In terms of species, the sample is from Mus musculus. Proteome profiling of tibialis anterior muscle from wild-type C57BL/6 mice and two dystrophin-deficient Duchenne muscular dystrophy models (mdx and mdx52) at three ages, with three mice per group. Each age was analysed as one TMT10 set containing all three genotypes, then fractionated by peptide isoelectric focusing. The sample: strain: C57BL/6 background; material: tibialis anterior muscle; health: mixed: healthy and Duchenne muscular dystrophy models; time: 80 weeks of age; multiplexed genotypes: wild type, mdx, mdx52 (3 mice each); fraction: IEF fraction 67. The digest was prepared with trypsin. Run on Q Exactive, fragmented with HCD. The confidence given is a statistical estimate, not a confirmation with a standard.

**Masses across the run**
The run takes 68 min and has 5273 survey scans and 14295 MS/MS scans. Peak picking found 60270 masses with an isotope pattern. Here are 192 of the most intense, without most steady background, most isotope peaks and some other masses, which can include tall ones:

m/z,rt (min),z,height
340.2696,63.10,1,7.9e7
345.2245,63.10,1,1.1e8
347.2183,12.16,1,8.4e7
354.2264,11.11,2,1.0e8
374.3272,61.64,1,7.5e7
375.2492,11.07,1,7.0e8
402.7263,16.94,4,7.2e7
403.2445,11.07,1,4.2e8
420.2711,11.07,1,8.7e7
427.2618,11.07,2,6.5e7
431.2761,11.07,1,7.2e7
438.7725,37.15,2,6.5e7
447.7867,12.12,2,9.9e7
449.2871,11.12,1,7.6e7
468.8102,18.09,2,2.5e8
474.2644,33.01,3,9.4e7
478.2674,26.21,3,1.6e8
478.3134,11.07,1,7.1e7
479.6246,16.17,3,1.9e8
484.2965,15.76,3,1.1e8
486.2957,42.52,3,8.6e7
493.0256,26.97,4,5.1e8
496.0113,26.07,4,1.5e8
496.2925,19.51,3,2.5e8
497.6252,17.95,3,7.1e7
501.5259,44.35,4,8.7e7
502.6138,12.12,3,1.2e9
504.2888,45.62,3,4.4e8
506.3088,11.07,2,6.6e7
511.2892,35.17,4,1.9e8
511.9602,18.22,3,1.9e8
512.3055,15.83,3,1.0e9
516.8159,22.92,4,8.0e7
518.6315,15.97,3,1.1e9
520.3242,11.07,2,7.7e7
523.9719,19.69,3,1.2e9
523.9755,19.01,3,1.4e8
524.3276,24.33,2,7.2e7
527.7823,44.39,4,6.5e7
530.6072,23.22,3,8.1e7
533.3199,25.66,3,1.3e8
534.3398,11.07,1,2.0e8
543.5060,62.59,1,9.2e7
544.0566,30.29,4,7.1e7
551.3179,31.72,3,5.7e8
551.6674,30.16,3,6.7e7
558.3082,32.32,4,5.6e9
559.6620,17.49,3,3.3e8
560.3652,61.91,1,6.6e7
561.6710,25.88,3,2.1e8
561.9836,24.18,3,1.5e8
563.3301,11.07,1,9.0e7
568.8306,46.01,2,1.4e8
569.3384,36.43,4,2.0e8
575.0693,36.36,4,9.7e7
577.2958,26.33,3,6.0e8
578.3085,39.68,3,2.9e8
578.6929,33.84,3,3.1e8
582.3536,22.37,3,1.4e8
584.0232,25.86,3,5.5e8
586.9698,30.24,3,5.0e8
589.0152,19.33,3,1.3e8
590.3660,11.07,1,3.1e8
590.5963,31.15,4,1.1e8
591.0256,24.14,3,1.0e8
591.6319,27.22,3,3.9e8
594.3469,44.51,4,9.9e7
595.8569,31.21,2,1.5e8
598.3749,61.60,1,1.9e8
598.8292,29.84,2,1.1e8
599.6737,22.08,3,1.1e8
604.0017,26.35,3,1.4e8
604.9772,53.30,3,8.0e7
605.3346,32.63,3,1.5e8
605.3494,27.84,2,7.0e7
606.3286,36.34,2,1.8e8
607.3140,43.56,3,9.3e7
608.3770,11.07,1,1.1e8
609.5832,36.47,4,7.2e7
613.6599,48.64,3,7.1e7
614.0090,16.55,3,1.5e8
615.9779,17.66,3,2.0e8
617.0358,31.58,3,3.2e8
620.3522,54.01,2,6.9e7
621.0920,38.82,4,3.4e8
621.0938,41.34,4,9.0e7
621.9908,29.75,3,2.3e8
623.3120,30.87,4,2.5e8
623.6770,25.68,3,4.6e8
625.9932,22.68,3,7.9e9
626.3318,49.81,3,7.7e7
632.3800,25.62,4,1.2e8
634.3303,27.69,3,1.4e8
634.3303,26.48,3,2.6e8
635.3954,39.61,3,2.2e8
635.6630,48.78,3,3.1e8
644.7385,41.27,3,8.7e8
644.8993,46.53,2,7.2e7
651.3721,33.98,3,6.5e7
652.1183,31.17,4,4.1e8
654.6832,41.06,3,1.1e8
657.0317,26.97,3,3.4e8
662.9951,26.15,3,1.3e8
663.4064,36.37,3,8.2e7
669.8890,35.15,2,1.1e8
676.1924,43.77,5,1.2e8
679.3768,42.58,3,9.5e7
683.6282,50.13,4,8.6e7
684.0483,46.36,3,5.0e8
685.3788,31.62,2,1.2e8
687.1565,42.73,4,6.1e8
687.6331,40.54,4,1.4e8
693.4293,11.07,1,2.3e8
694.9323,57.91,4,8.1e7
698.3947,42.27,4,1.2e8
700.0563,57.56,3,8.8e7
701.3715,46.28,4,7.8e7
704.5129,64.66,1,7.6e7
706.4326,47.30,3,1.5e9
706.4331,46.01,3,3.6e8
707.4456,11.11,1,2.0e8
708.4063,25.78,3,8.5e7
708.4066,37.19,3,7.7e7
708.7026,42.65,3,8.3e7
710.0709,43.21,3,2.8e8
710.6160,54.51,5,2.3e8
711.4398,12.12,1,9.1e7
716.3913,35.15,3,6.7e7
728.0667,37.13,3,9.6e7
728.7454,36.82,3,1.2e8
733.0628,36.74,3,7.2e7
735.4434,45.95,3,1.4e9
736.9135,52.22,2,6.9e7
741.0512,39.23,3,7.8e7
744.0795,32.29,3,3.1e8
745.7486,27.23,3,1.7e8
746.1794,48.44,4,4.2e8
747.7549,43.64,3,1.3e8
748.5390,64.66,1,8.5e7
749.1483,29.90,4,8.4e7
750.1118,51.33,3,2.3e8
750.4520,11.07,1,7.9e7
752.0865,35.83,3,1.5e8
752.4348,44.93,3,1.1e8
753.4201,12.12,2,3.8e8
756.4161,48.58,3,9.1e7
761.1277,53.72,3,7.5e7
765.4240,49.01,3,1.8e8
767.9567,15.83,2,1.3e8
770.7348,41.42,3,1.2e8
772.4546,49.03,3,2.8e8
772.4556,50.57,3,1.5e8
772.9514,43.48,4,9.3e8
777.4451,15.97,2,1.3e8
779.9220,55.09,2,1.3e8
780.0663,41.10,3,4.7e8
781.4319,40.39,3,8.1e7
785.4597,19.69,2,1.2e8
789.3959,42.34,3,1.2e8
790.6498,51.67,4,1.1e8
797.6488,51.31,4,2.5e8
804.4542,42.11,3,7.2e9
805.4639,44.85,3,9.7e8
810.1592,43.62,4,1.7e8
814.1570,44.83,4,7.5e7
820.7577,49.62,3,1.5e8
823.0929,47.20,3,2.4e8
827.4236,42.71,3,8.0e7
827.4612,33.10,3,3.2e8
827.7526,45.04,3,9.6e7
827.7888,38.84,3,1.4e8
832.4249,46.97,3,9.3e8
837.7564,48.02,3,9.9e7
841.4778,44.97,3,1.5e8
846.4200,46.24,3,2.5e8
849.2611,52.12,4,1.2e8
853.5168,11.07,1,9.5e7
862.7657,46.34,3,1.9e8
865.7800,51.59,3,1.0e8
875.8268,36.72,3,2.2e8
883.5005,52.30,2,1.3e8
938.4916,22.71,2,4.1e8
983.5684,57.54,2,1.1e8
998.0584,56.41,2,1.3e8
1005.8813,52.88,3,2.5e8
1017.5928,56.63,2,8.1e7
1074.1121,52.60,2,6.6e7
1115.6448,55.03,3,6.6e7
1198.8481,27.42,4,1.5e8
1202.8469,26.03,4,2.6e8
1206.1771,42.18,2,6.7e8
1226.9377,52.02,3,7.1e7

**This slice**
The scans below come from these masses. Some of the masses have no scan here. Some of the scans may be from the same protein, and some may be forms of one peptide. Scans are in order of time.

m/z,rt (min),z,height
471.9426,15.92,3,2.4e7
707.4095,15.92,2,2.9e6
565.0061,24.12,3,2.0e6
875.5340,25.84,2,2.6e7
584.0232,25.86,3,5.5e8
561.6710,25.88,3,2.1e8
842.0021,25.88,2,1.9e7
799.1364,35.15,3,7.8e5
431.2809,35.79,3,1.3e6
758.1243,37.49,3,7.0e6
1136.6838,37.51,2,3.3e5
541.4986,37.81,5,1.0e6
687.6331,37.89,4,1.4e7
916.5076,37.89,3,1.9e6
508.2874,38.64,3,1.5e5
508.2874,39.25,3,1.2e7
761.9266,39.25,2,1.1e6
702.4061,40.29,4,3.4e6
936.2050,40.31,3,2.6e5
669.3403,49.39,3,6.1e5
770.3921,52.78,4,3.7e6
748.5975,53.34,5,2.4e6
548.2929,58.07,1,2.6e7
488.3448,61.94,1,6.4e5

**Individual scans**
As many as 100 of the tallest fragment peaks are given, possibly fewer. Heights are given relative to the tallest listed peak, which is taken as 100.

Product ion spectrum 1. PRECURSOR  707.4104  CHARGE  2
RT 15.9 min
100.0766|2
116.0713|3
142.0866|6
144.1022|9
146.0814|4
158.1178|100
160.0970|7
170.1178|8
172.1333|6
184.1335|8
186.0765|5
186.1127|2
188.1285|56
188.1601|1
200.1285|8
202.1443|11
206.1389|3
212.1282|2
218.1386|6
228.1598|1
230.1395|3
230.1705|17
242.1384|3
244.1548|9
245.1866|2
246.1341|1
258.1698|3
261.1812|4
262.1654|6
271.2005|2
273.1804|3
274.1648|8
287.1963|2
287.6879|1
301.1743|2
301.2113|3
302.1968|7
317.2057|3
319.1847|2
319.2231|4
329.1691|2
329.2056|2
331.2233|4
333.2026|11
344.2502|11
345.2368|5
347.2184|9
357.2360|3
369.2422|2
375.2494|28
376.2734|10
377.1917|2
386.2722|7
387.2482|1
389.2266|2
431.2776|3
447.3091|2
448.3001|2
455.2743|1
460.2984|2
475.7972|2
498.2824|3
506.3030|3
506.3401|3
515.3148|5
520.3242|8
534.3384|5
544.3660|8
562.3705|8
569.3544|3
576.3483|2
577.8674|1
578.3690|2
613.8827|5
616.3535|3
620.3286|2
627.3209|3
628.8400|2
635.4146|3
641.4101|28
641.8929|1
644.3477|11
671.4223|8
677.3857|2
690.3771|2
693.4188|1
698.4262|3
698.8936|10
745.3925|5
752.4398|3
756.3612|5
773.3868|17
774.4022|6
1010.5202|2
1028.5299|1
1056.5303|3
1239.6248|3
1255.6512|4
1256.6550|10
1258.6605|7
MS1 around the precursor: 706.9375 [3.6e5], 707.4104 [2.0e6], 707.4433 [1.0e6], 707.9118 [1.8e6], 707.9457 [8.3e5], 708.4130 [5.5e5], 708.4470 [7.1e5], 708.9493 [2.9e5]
Best candidate: [TMT6plex]-REEEPPAK[TMT6plex]
P(correct): 99%
Other possibilities: none in contention
Protein: Titin (Ttn, A2ASS6)
Fragment ions:
641.41 y4
230.17 whole tag
773.39 b4
644.35 b3
698.89 p-NH3++
376.27 y1
544.37 y3
386.27 b1
756.36 b4-NH3
745.39 a4
515.31 b2
752.44 y5-H2O
627.32 b3-NH3
498.28 b2-NH3
616.35 a3
1010.52 y7-H2O
447.31 y2
1028.53 y7

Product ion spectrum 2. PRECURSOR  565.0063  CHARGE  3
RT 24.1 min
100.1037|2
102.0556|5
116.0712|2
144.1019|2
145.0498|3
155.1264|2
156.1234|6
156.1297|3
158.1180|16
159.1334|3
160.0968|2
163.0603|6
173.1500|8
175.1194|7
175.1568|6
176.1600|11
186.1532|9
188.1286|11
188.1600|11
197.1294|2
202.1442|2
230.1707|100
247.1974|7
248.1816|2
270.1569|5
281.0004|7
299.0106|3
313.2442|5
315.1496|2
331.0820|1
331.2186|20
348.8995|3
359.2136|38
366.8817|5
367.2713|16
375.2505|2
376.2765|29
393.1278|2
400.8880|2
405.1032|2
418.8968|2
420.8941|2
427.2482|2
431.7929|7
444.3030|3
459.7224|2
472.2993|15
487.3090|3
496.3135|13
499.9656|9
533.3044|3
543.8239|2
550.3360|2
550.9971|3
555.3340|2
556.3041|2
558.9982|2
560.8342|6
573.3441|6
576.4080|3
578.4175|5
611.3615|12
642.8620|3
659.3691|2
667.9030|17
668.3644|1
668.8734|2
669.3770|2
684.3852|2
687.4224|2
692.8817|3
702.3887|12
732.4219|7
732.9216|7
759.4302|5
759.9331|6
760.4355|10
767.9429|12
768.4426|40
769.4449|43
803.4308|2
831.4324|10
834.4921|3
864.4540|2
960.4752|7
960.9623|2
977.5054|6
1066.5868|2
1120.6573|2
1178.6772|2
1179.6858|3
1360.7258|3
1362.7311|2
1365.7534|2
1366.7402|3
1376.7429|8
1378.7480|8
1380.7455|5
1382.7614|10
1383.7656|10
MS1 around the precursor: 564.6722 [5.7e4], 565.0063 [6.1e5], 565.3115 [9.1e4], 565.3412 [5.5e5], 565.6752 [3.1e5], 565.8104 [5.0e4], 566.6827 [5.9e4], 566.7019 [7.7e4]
Best candidate: [TMT6plex]-ELTEEEK[TMT6plex]K[TMT6plex]
P(correct): 99%
Other possibilities: none in contention
Protein: Titin (Ttn, A2ASS6)
Fragment ions:
230.17 whole tag
359.21 b1
376.28 y1
331.22 a1
667.90 y7++
367.27 y2++
472.30 b2
496.31 y4++
611.36 y6++
702.39 b4
831.43 b5
960.48 b6
431.79 y3++
573.34 b3
560.83 y5++
102.06 Imm-E
487.31 y4-H2O++
444.30 a2
659.37 b7++
559.00 p-H2O+++
803.43 a5
1120.66 y5
555.33 b3-H2O

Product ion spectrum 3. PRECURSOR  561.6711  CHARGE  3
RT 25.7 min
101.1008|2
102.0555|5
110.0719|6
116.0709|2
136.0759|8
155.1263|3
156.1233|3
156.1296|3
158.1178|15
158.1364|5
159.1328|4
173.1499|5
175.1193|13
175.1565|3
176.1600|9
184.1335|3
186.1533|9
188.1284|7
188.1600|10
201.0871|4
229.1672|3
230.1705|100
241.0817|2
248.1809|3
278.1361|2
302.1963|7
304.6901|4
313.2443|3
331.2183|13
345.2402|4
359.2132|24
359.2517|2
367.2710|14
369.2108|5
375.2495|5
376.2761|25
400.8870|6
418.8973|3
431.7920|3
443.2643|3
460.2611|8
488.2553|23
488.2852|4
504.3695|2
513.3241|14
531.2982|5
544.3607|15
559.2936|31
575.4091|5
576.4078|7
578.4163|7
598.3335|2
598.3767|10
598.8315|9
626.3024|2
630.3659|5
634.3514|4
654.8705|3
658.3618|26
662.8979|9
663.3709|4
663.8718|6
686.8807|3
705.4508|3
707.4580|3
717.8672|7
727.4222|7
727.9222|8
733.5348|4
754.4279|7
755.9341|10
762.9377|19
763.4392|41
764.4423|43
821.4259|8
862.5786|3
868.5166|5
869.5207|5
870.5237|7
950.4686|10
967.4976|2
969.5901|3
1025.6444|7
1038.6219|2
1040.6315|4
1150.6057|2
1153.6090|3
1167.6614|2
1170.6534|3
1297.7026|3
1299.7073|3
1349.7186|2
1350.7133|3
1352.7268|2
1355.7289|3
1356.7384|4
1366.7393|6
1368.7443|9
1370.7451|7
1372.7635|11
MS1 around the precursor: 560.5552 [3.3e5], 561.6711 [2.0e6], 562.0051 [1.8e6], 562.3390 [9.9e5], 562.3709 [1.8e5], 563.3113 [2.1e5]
Best candidate: [TMT6plex]-EEAVYEK[TMT6plex]K[TMT6plex]
P(correct): 99%
Other possibilities: none in contention
Protein: Titin (Ttn, A2ASS6)
Fragment ions:
230.17 whole tag
559.29 b3
658.36 b4
376.28 y1
359.21 b1
488.26 b2
367.27 y2++
513.32 y4++
331.22 a1
598.38 y6++
950.47 b6
662.90 y7++
821.43 b5
136.08 Imm-Y
460.26 a2
1025.64 y4
630.37 a4
102.06 Imm-E
531.30 a3
733.53 y2
862.58 y3
431.79 y3++
359.25 y1-NH3

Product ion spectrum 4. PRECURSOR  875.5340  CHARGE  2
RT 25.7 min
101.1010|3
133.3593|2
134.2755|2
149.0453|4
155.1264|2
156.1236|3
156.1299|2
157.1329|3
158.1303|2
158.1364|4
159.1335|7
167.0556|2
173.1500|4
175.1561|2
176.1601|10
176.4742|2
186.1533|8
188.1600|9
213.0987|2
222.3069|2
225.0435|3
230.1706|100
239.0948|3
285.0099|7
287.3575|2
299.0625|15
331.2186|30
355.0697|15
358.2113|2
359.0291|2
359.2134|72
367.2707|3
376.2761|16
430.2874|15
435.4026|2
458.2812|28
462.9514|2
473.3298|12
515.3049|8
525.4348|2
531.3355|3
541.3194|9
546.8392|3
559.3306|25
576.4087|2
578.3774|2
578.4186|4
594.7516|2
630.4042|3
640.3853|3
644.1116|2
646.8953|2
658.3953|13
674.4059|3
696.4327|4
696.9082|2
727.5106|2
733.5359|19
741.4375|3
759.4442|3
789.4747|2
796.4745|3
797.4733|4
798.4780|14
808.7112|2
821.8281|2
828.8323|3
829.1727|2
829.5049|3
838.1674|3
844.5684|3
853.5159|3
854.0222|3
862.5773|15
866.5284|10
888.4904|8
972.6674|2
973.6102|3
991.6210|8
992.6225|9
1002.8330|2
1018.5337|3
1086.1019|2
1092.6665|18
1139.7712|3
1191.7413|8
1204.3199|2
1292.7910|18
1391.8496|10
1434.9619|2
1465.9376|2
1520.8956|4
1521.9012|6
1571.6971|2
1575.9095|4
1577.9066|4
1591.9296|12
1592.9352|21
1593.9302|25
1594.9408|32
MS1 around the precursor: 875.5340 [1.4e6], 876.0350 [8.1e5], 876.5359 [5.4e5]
Best candidate: [TMT6plex]-EVTVTEEK[TMT6plex]K[TMT6plex]
P(correct): 99%
Other possibilities: none in contention
Protein: Titin (Ttn, A2ASS6)
Fragment ions:
230.17 whole tag
359.21 b1
331.22 a1
458.28 b2
559.33 b3
733.54 y2
1092.67 y5
1292.79 y7
376.28 y1
862.58 y3
430.29 a2
658.40 b4
1391.85 y8
866.53 p-H2O++
992.62 y4 isotope
541.32 b3-H2O
991.62 y4
1191.74 y6
888.49 b6
696.43 y8++
759.44 b5
640.39 b4-H2O
546.84 y5++
973.61 y4-H2O
844.57 y3-H2O
630.40 a4
741.44 b5-H2O
531.34 a3
646.90 y7++

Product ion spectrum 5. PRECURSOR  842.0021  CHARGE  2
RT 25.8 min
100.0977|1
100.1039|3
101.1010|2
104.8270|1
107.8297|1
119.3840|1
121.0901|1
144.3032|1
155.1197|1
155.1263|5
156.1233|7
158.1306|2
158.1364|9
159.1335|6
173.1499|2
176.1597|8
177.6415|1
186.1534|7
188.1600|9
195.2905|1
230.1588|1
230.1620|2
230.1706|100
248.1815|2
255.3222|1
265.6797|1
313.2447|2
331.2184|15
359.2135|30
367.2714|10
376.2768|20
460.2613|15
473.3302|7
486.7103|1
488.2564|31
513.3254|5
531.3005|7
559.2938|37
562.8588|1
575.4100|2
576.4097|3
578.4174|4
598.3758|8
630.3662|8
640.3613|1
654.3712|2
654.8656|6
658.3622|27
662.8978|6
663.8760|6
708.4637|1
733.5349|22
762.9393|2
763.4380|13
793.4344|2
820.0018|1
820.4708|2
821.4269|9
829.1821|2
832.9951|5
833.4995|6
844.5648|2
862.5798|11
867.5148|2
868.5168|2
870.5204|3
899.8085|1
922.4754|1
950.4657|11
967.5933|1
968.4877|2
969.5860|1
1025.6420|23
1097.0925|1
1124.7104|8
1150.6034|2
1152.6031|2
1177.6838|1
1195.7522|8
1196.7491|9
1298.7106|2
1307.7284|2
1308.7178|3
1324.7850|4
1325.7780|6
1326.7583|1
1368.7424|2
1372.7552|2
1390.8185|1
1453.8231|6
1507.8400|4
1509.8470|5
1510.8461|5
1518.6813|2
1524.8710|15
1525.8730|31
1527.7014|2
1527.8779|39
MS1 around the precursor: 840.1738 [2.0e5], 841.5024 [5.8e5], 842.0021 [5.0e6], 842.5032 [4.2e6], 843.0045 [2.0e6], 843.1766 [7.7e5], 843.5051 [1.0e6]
The same neutral mass as scan 3, at another charge and at about the same time. Recurring here: scan 3's b6, y1, y2, y3, y4, y4++, y6++ and y7++.
Best candidate: [TMT6plex]-EEAVYEK[TMT6plex]K[TMT6plex]
P(correct): 99%
Other possibilities: none in contention
Protein: Titin (Ttn, A2ASS6)
Fragment ions:
230.17 whole tag
559.29 b3
488.26 b2
359.21 b1
658.36 b4
1025.64 y4
733.53 y2
376.28 y1
331.22 a1
460.26 a2
950.47 b6
862.58 y3
1196.75 y6 isotope
821.43 b5
598.38 y6++
1124.71 y5
1195.75 y6
630.37 a4
531.30 a3
833.50 p-H2O++ isotope
662.90 y7++
1325.78 y7 isotope
513.33 y4++
833.00 p-H2O++
1324.79 y7
1307.73 b7
793.43 a5
654.37 b7++
844.56 y3-H2O
562.86 y5++
922.48 a6

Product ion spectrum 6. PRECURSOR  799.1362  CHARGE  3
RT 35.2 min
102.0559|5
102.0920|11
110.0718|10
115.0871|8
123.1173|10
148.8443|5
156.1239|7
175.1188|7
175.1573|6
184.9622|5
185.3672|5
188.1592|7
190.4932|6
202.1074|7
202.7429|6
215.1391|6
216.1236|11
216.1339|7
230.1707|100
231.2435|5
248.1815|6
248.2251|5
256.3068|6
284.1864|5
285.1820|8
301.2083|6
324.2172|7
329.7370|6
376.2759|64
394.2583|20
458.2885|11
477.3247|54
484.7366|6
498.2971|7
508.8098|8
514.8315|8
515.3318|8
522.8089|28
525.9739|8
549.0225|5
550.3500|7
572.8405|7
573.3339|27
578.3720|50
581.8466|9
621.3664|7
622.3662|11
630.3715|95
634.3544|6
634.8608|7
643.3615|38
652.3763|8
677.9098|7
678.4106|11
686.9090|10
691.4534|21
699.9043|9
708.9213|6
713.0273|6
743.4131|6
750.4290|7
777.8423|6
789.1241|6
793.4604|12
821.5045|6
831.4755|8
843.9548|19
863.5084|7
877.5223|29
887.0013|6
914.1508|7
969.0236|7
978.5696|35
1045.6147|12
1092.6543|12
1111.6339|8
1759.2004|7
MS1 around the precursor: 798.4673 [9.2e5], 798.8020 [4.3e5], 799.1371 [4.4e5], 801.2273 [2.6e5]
Best candidate: [TMT6plex]-AK[TMT6plex]EQETRITGEITTK[TMT6plex] selected as M+3
P(correct): 90%
Other possibilities: none in contention
Protein: Titin (Ttn, A2ASS6)
Fragment ions:
230.17 whole tag
376.28 y1
477.32 y2
578.37 y3
978.57 y7
877.52 y6
522.81 b5++
573.33 b6++
691.45 y4
394.26 b3++
458.29 b4++
301.21 b1
329.74 b2++
102.06 Imm-E

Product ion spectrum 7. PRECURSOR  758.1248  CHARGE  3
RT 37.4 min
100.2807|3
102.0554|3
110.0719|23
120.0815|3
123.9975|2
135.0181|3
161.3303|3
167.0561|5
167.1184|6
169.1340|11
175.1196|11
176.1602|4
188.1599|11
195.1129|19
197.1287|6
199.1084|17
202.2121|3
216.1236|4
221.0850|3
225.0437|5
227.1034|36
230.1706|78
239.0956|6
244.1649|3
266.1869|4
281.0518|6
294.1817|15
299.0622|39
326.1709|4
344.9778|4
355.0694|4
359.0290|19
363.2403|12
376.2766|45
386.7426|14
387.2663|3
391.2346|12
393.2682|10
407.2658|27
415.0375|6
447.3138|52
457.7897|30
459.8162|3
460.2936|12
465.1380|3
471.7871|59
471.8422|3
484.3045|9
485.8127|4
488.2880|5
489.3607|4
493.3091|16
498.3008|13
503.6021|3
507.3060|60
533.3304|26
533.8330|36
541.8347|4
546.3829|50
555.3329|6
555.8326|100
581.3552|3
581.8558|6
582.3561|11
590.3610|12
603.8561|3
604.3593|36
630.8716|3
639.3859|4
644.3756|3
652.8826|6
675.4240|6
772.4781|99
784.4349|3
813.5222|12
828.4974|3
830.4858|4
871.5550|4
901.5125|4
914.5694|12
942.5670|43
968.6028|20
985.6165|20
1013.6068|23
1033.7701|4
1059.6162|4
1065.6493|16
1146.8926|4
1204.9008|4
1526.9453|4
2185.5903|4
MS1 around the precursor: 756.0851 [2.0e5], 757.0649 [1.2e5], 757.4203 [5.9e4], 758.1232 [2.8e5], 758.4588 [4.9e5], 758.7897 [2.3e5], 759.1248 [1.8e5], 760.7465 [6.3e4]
Best candidate: [TMT6plex]-PK[TMT6plex]EEAPPPPVPEVAK[TMT6plex]
P(correct): 99%
Other possibilities: none in contention
Protein: a variant or close relative of Titin (Ttn, A2ASS6)
Fragment ions:
555.83 b6++
772.48 y5
230.17 whole tag
507.31 b5++
471.79 b4++
447.31 y2
546.38 y3
376.28 y1
942.57 b4
604.36 b7++
227.10 int. PE
407.27 b3++
533.33 y8++
1013.61 b5
968.60 y7
985.62 a5
195.11 int. PP
199.11 int. PE-CO
1065.65 y8
294.18 int. PPV
386.74 y5++
498.30 b5-H2O++
391.23 int. PPPV
813.52 b3
914.57 a4
169.13 int. PV-CO
675.42 y4
652.88 b8++
197.13 int. PV
581.86 y9++
167.12 int. PP-CO
488.29 int. PPPPV
326.17 int. VPE
871.56 y6
644.38 b8-NH3++
102.06 Imm-E

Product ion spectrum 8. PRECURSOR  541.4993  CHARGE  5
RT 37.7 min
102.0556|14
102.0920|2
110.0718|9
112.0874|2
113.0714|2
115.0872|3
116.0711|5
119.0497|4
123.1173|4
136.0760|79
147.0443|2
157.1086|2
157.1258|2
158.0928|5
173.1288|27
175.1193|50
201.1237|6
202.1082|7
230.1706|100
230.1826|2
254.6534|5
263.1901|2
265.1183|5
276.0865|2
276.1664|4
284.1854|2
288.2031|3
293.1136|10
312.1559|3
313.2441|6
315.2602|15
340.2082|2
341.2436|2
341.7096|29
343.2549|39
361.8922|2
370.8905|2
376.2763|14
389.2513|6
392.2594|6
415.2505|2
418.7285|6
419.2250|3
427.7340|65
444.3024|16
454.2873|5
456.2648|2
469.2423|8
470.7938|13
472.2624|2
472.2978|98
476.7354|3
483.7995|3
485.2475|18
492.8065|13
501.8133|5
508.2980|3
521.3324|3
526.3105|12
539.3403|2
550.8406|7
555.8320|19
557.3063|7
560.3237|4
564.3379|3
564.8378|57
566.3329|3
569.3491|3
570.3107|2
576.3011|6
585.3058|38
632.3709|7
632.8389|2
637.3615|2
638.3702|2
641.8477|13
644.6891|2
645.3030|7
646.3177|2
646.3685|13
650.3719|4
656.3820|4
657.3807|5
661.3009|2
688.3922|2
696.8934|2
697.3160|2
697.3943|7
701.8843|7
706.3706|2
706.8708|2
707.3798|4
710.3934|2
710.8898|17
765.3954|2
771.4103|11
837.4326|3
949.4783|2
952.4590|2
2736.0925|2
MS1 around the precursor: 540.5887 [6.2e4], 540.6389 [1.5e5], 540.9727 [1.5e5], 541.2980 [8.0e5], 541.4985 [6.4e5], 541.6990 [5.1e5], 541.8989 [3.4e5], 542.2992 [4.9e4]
Best candidate: [TMT6plex]-LEPSN[Deamidated]K[TMT6plex]YEISIDGDRHTLR selected as M+1
P(correct): 90%
Other possibilities: none in contention
Protein: Titin (Ttn, A2ASS6)
Fragment ions:
230.17 whole tag
472.30 b2
136.08 Imm-Y
427.73 y7++
564.84 b6++
175.12 y1
343.25 b1
585.31 y10++
341.71 y5++
173.13 int. IS-CO
555.83 b6-H2O++
485.25 y8++
710.89 b8++
444.30 a2
315.26 a1
102.06 Imm-E
646.37 b7++
641.85 y11++
526.31 y4
771.41 b5
293.11 int. YE
110.07 Imm-H
701.88 b8-H2O++
389.25 y3
201.12 int. IS
576.30 y10-H2O++
418.73 y7-H2O++
454.29 b2-H2O
158.09 y1-NH3
265.12 int. YE-CO
657.38 int. PSN[Deamidated]K[TMT6plex]
254.65 y4-H2O++
650.37 int. K[TMT6plex]YE
656.38 b4
560.32 int. SN[Deamidated]K[TMT6plex]
569.35 b3
288.20 y2
837.43 y7-NH3
419.23 y7-NH3++
508.30 y4-H2O
521.33 int. K[TMT6plex]Y
476.74 y8-NH3++
706.87 y12++ isotope
638.37 b4-H2O
637.36 b7-H2O++
952.46 y8-NH3
765.40 int. N[Deamidated]K[TMT6plex]YE
157.11 y1-H2O
112.09 Imm-R-NH3
949.48 int. PSN[Deamidated]K[TMT6plex]YE
632.84 y11-H2O++
644.69 y14+++
706.37 y12++

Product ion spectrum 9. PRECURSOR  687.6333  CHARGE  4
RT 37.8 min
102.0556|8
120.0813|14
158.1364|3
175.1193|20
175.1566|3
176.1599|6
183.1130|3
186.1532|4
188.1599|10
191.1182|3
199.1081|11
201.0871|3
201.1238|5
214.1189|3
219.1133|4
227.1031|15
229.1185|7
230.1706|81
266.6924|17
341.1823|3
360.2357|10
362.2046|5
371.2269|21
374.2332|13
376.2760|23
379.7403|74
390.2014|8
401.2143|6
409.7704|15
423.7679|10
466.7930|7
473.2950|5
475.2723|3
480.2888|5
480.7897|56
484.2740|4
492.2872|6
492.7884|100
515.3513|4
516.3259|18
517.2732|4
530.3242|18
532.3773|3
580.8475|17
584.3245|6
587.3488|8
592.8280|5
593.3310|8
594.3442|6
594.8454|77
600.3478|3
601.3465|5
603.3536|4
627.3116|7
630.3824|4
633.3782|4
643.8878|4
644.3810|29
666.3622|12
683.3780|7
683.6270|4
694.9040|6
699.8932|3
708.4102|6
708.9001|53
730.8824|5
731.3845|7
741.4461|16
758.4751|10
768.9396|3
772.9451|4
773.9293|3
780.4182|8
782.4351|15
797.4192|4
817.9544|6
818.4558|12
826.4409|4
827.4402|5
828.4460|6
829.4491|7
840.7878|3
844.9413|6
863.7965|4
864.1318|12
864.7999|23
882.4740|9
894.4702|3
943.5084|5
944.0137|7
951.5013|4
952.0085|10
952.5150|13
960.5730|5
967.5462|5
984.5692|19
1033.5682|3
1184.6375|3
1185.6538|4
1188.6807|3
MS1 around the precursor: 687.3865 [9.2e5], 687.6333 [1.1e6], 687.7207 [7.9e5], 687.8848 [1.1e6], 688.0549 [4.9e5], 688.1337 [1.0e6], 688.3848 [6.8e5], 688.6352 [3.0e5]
Best candidate: [TMT6plex]-C[Carbamidomethyl]K[TMT6plex]VNVEVEFAEPEPERK[TMT6plex]
P(correct): 99%
Other possibilities: none in contention
Protein: Titin (Ttn, A2ASS6)
Fragment ions:
492.79 y6++
230.17 whole tag
594.85 b6++
379.74 y4++
480.79 b4++
708.90 b8++
644.38 b7++
376.28 y1
371.23 y4-NH3++
984.57 y6
530.32 b5++
266.69 y2++
741.45 y4-NH3
782.44 b9++
227.10 int. EP
120.08 Imm-F
374.23 b2++
666.36 y9++
199.11 int. EP-CO
758.48 y4
423.77 b3++
882.47 b11++
102.06 Imm-E
390.20 b1
780.42 y11++
229.12 int. VE
731.38 y10++ isotope
683.38 p-NH3++++
844.94 y12++
817.95 b10++
362.20 a1
201.12 int. VE-CO
730.88 y10++
592.83 y8++
960.57 b4
967.55 y6-NH3
484.27 y6-NH3++
219.11 int. FA
515.35 y2-NH3
951.50 y14++
683.63 p-NH3++++ isotope
191.12 int. FA-CO
214.12 int. VN
201.09 int. AE
894.47 y13++
699.89 b8-H2O++
773.93 b9-NH3++
1188.68 b6
532.38 y2

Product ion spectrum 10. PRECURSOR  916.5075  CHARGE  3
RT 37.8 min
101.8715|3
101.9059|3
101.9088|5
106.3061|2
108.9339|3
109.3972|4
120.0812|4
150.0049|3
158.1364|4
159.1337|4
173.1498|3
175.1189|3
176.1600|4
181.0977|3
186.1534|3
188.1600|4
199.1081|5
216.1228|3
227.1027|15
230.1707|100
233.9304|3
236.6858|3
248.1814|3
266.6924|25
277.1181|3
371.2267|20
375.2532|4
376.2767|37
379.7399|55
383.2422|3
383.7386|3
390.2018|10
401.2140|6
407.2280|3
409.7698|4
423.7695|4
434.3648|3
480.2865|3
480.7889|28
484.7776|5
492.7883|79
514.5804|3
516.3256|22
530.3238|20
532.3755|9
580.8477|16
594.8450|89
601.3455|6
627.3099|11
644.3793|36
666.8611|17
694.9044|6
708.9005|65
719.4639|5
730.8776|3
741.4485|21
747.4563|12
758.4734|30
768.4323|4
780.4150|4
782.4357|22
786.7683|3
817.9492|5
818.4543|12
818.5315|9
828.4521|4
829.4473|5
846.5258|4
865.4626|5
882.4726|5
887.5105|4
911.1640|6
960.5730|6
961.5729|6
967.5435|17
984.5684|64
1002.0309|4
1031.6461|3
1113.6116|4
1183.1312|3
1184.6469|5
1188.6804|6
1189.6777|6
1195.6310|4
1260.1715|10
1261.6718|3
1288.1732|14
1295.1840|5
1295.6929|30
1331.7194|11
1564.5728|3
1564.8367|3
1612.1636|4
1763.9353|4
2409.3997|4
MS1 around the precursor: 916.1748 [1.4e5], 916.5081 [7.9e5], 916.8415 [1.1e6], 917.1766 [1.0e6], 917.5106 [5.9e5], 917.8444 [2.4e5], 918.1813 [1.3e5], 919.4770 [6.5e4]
Same neutral mass as scan 9, in a different charge state and at about the same time. The peaks in common include scan 9's y2, y2++, y4, y4++, y6, y6++, y10++ and y11++.
Best candidate: [TMT6plex]-C[Carbamidomethyl]K[TMT6plex]VNVEVEFAEPEPERK[TMT6plex]
P(correct): 99%
Other possibilities: none in contention
Protein: Titin (Ttn, A2ASS6)
Fragment ions:
230.17 whole tag
594.85 b6++
492.79 y6++
708.90 b8++
984.57 y6
379.74 y4++
376.28 y1
644.38 b7++
758.47 y4
480.79 b4++
266.69 y2++
782.44 b9++
741.45 y4-NH3
371.23 y4-NH3++
530.32 b5++
967.54 y6-NH3
227.10 int. EP
747.46 b2
1331.72 y9
390.20 b1
532.38 y2
818.53 a3
1189.68 b6 isotope
961.57 b4 isotope
960.57 b4
1188.68 b6
199.11 int. EP-CO
1184.65 y8
882.47 b11++
817.95 b10++
719.46 a2
887.51 y5
120.08 Imm-F
1113.61 y7
846.53 b3
1763.94 b11
780.42 y11++
423.77 b3++
277.12 int. EF
730.88 y10++

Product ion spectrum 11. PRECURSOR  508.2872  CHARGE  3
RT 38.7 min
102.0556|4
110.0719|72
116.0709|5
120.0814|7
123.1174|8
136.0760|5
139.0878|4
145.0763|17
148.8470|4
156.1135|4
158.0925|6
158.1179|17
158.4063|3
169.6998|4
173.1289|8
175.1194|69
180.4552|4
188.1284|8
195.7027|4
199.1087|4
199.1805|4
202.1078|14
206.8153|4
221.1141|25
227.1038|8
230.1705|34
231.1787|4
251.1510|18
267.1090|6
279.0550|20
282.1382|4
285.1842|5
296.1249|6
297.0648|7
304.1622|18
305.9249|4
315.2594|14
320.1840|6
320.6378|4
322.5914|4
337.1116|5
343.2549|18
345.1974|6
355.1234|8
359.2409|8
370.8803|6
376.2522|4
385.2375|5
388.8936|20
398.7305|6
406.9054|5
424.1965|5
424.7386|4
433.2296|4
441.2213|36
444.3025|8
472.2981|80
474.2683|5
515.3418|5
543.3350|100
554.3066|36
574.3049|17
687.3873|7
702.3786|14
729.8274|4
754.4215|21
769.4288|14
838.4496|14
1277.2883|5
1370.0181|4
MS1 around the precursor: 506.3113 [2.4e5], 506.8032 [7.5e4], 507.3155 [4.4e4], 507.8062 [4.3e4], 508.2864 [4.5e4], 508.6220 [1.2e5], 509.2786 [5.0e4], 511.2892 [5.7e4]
Best candidate: [TMT6plex]-LEAPESILHER
P(correct): 99%
Other possibilities: none in contention
Protein: Titin (Ttn, A2ASS6)
Fragment ions:
543.34 b3
472.30 b2
110.07 Imm-H
175.12 y1
441.22 y3
554.31 y4
230.17 whole tag
221.11 y3++
754.42 y6
343.25 b1
304.16 y2
251.15 int. LH
838.45 b6-H2O
769.43 b5
315.26 a1
227.10 int. PE
444.30 a2
158.09 y1-NH3
267.11 int. HE
515.34 a3
424.20 y3-NH3
433.23 y7-H2O++
102.06 Imm-E
199.11 int. PE-CO

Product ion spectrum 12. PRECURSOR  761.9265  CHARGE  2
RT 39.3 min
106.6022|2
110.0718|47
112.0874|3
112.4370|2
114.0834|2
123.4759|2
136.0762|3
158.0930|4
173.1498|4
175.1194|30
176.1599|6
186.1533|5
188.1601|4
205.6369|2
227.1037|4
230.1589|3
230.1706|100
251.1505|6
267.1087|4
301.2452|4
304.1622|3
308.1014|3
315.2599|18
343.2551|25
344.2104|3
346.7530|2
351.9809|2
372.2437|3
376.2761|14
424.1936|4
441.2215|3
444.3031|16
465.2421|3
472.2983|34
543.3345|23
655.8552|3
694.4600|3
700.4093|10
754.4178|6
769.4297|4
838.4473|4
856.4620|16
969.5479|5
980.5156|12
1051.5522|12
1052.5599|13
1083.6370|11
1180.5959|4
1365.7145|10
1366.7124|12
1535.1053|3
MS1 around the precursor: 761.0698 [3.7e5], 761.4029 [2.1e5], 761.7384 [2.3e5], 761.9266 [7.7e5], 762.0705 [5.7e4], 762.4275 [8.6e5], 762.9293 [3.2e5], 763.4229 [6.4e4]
The same neutral mass as scan 11, in a different charge state. The peaks in common include scan 11's b1, b2, b3, b5, y1, y2, y3 and y6.
Best candidate: [TMT6plex]-LEAPESILHER
P(correct): 99%
Other possibilities: none in contention
Protein: Titin (Ttn, A2ASS6)
Fragment ions:
230.17 whole tag
110.07 Imm-H
472.30 b2
175.12 y1
343.26 b1
543.33 b3
315.26 a1
856.46 b6
444.30 a2
1052.56 y9 isotope
980.52 y8
1051.55 y9
754.42 y6
251.15 int. LH
969.55 b7
158.09 y1-NH3
1180.60 y10
227.10 int. PE
424.19 y3-NH3
267.11 int. HE
838.45 b6-H2O
769.43 b5
304.16 y2
441.22 y3
112.09 Imm-R-NH3

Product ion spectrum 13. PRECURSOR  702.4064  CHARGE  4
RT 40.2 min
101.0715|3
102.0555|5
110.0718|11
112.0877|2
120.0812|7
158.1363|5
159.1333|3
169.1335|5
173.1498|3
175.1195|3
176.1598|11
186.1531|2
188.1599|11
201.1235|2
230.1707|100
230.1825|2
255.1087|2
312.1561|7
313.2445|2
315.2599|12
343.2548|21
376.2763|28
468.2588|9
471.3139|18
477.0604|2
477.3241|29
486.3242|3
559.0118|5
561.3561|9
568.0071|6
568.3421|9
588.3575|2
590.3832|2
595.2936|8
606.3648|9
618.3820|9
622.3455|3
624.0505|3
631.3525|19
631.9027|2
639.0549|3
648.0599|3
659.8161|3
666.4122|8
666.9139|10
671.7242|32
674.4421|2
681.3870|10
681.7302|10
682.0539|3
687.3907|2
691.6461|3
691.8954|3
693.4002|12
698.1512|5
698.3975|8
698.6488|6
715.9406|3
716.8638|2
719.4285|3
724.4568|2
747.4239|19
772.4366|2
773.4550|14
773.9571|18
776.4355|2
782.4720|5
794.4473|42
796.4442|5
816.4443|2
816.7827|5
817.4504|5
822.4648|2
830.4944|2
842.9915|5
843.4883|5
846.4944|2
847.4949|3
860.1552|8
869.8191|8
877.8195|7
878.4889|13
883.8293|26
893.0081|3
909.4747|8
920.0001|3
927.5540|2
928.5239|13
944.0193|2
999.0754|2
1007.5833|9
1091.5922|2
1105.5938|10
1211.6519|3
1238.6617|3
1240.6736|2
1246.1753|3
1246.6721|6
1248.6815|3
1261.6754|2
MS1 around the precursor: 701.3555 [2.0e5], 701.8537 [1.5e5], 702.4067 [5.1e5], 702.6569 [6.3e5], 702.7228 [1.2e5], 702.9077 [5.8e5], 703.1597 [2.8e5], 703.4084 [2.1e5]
Best candidate: [TMT6plex]-LQFEVQK[TMT6plex]VDRPVDTSETK[TMT6plex]
P(correct): 99%
Other possibilities: none in contention
Protein: Titin (Ttn, A2ASS6)
Fragment ions:
230.17 whole tag
794.45 y5
671.72 b13+++
477.32 y2
376.28 y1
343.25 b1
747.42 b4
631.35 y9++
471.31 b2
773.96 b9++ isotope
773.46 b9++
315.26 a1
693.40 y4
666.91 b7++ isotope
1105.59 y8
468.26 int. VDRP
606.36 y3
568.34 b10+++ isotope
618.38 b3
666.41 b7++
909.47 y6
698.40 p-NH3++++ isotope
312.16 int. PVD
120.08 Imm-F
698.65 p-NH3++++ 2nd isotope
568.01 b10+++
102.06 Imm-E
843.49 b10-NH3++ isotope
698.15 p-NH3++++
842.99 b10-NH3++
715.94 b8++
101.07 Imm-Q
486.32 int. QK[TMT6plex]
719.43 a4
622.35 y9-H2O++
590.38 a3
687.39 y14+++
588.36 y3-H2O
776.44 y5-H2O
846.49 b5
112.09 Imm-R-NH3

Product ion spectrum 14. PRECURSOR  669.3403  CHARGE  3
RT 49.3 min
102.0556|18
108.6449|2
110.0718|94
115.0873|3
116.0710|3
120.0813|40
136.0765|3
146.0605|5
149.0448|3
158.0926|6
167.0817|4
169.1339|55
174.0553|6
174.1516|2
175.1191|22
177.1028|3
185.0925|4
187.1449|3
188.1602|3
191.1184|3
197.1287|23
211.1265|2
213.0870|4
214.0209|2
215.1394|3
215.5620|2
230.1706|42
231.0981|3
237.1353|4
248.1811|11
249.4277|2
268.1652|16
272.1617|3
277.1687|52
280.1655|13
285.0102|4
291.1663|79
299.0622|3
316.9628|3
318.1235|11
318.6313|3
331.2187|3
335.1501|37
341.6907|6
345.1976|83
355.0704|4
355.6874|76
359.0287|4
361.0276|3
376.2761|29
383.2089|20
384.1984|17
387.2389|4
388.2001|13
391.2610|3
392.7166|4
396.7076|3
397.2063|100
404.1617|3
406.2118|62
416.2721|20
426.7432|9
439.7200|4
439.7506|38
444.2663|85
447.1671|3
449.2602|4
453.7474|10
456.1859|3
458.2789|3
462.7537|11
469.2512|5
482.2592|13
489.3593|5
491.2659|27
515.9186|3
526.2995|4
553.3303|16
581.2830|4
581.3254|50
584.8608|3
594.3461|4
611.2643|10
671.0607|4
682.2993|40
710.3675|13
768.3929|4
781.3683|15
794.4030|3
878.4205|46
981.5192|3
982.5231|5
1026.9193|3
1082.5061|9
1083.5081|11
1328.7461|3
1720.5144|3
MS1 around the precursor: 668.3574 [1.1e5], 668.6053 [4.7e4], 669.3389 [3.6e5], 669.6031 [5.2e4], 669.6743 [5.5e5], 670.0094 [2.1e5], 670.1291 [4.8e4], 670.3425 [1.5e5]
Best candidate: [TMT6plex]-DVHETLGFPVAFEC[Carbamidomethyl]R
P(correct): 99%
Other possibilities: none in contention
Protein: Titin (Ttn, A2ASS6)
Fragment ions:
397.21 b5-H2O++
110.07 Imm-H
444.27 b2
345.20 b1
291.17 b3++
355.69 b4++
406.21 b5++
169.13 int. PV-CO
581.33 b3
878.42 y7
230.17 whole tag
682.30 y5
120.08 Imm-F
335.15 y2
491.27 b7++
197.13 int. PV
175.12 y1
416.27 a2
102.06 Imm-E
268.17 int. PVA
553.33 a3
781.37 y6
710.37 b4
482.26 b7-H2O++
1083.51 y9 isotope
462.75 b6++
318.12 y2-NH3
611.26 y4
453.75 b6-H2O++
1082.51 y9
158.09 y1-NH3
237.14 int. VH
213.09 int. ET-H2O
215.14 int. TL
272.16 int. TLG
187.14 int. TL-CO
981.52 b7
447.17 y3-NH3
231.10 int. ET

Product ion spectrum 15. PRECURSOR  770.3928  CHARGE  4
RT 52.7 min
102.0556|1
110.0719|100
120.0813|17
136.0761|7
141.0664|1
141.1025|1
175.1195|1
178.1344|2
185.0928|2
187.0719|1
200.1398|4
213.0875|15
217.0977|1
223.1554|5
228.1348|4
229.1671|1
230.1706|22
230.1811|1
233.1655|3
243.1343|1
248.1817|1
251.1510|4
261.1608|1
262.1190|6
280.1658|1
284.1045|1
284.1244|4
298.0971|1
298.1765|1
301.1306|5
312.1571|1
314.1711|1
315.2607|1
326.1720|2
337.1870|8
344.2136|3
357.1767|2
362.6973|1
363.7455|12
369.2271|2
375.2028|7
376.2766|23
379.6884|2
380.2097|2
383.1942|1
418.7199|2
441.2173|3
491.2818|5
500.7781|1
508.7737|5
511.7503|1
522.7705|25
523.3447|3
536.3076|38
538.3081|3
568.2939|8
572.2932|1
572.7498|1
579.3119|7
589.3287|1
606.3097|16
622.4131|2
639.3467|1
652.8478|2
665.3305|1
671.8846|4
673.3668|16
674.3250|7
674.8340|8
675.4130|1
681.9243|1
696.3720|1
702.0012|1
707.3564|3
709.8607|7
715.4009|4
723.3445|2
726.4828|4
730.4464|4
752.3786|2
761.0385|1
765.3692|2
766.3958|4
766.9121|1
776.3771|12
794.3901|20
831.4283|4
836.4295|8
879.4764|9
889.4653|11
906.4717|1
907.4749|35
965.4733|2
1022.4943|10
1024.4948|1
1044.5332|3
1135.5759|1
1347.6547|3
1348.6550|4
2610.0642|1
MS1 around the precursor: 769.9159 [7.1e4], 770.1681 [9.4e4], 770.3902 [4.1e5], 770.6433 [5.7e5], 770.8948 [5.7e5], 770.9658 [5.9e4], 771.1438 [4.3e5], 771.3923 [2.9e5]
Best candidate: [TMT6plex]-NFDTSLHIFNLEAPDIGEYHC[Carbamidomethyl]K[TMT6plex]
P(correct): 99%
Other possibilities: none in contention
Protein: Titin (Ttn, A2ASS6)
Fragment ions:
110.07 Imm-H
536.31 y2
907.47 b6
522.77 b7++
376.28 y1
230.17 whole tag
794.39 b5
120.08 Imm-F
673.37 y3
606.31 b3
213.09 int. PD
776.38 b5-H2O
889.47 b6-H2O
1022.49 y6
879.48 a6
337.19 y3++
568.29 y7++
836.43 y4
136.08 Imm-Y
579.31 b8++
375.20 int. IFN
262.12 int. FN
301.13 int. YH
223.16 int. LH-CO
491.28 b2
200.14 int. NL-CO
1348.66 y9 isotope
284.12 int. APD
228.13 int. NL
251.15 int. LH
766.40 a5
1347.65 y9
344.21 b1
707.36 b4
1044.53 b7
233.17 int. IF-CO
326.17 int. PDI
652.85 b9++
357.18 int. NLE
418.72 y4++
185.09 int. PD-CO
765.37 y11-H2O++
965.47 y5
298.10 int. HC[Carbamidomethyl]
187.07 int. GE
1135.58 y7
511.75 y6++
243.13 int. LE
383.19 int. PDIG
906.47 b14-NH3++
261.16 int. IF
665.33 y9-H2O++
314.17 int. LEA
102.06 Imm-E

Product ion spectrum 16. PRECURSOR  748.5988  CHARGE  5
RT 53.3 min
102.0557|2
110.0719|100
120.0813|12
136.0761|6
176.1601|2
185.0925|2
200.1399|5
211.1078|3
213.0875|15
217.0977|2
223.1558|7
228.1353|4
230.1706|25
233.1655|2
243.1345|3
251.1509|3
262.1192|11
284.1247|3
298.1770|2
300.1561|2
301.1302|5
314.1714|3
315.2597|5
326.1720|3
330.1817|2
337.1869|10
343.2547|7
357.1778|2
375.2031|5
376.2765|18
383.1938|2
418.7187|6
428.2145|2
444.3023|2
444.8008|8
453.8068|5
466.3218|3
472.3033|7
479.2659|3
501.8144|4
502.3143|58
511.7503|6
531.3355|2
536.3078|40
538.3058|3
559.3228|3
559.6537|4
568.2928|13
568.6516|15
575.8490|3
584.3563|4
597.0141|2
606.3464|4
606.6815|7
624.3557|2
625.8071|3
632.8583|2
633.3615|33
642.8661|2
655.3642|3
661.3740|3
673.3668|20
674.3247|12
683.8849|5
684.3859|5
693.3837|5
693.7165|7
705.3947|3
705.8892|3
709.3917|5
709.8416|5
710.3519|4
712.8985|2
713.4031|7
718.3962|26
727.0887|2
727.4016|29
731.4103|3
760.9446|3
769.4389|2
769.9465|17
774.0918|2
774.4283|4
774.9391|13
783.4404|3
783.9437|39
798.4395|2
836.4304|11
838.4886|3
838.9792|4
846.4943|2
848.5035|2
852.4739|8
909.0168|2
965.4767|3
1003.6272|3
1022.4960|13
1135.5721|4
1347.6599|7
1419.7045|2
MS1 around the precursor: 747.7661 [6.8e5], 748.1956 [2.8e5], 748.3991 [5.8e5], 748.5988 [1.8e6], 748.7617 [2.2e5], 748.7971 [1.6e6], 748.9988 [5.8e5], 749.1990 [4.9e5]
Best candidate: [TMT6plex]-ITSK[TMT6plex]N[Deamidated]FDTSLHIFNLEAPDIGEYHC[Carbamidomethyl]K[TMT6plex] selected as M+1
P(correct): 90%
Other possibilities: none in contention
Protein: Titin (Ttn, A2ASS6)
Fragment ions:
110.07 Imm-H
502.31 b5++
536.31 y2
783.94 b10++
633.36 b7++
727.40 b9++
718.40 b9-H2O++
230.17 whole tag
673.37 y3
376.28 y1
568.65 b11+++
213.09 int. PD
774.94 b10-H2O++
568.29 y7++
1022.50 y6
120.08 Imm-F
836.43 y4
262.12 int. FN
337.19 y3++
444.80 b4++
852.47 b11++
606.68 b12+++ isotope
693.72 b14+++ isotope
343.25 b1
1347.66 y9
223.16 int. LH-CO
511.75 y6++
136.08 Imm-Y
418.72 y4++
684.39 b8++ isotope
375.20 int. IFN
301.13 int. YH
683.88 b8++
315.26 a1
693.38 b14+++
200.14 int. NL-CO
774.43 b16+++ isotope
228.14 int. NL
606.35 b12+++
1135.57 y7
251.15 int. LH
326.17 int. PDI
575.85 b6++
1003.63 b5
965.48 y5
314.17 int. LEA
655.36 b13+++
661.37 int. TSK[TMT6plex]N[Deamidated]
243.13 int. LE
284.12 int. APD
625.81 y8++
357.18 int. NLE
383.19 int. PDIG
185.09 int. PD-CO
774.09 b16+++
300.16 int. IGE
624.36 b7-H2O++
428.21 int. NLEA
531.34 b3
102.06 Imm-E
909.02 b12++
444.30 b2

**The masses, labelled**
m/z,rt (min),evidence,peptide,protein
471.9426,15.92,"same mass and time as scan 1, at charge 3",[TMT6plex]-REEEPPAK[TMT6plex],Ttn
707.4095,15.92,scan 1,[TMT6plex]-REEEPPAK[TMT6plex],Ttn
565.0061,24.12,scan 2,[TMT6plex]-ELTEEEK[TMT6plex]K[TMT6plex],Ttn
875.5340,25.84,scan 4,[TMT6plex]-EVTVTEEK[TMT6plex]K[TMT6plex],Ttn
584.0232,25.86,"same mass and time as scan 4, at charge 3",[TMT6plex]-EVTVTEEK[TMT6plex]K[TMT6plex],Ttn
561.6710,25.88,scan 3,[TMT6plex]-EEAVYEK[TMT6plex]K[TMT6plex],Ttn
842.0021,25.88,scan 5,[TMT6plex]-EEAVYEK[TMT6plex]K[TMT6plex],Ttn
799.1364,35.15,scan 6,[TMT6plex]-AK[TMT6plex]EQETRITGEITTK[TMT6plex] selected as M+3,Ttn
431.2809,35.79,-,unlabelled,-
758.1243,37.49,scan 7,[TMT6plex]-PK[TMT6plex]EEAPPPPVPEVAK[TMT6plex],a variant or close relative of Ttn
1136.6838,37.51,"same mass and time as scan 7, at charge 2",[TMT6plex]-PK[TMT6plex]EEAPPPPVPEVAK[TMT6plex],a variant or close relative of Ttn
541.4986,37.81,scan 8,[TMT6plex]-LEPSN[Deamidated]K[TMT6plex]YEISIDGDRHTLR selected as M+1,Ttn
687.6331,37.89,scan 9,[TMT6plex]-C[Carbamidomethyl]K[TMT6plex]VNVEVEFAEPEPERK[TMT6plex],Ttn
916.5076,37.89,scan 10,[TMT6plex]-C[Carbamidomethyl]K[TMT6plex]VNVEVEFAEPEPERK[TMT6plex],Ttn
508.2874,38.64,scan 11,[TMT6plex]-LEAPESILHER,Ttn
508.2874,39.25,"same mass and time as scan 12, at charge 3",[TMT6plex]-LEAPESILHER,Ttn
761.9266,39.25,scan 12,[TMT6plex]-LEAPESILHER,Ttn
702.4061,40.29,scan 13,[TMT6plex]-LQFEVQK[TMT6plex]VDRPVDTSETK[TMT6plex],Ttn
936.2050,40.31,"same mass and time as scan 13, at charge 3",[TMT6plex]-LQFEVQK[TMT6plex]VDRPVDTSETK[TMT6plex],Ttn
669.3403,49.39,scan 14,[TMT6plex]-DVHETLGFPVAFEC[Carbamidomethyl]R,Ttn
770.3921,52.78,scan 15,[TMT6plex]-NFDTSLHIFNLEAPDIGEYHC[Carbamidomethyl]K[TMT6plex],Ttn
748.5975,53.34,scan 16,[TMT6plex]-ITSK[TMT6plex]N[Deamidated]FDTSLHIFNLEAPDIGEYHC[Carbamidomethyl]K[TMT6plex] selected as M+1,Ttn
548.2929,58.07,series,"probably an ethoxylated polymer, one of a series with steps of C2H4O",-
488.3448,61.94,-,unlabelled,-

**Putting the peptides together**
- Scans 1, 2, 3, 4, 5, 6, 7, 8, 9, 10, 11, 12, 13, 14, 15 and 16: 13 peptides of Titin (Ttn, A2ASS6) or of its close relatives.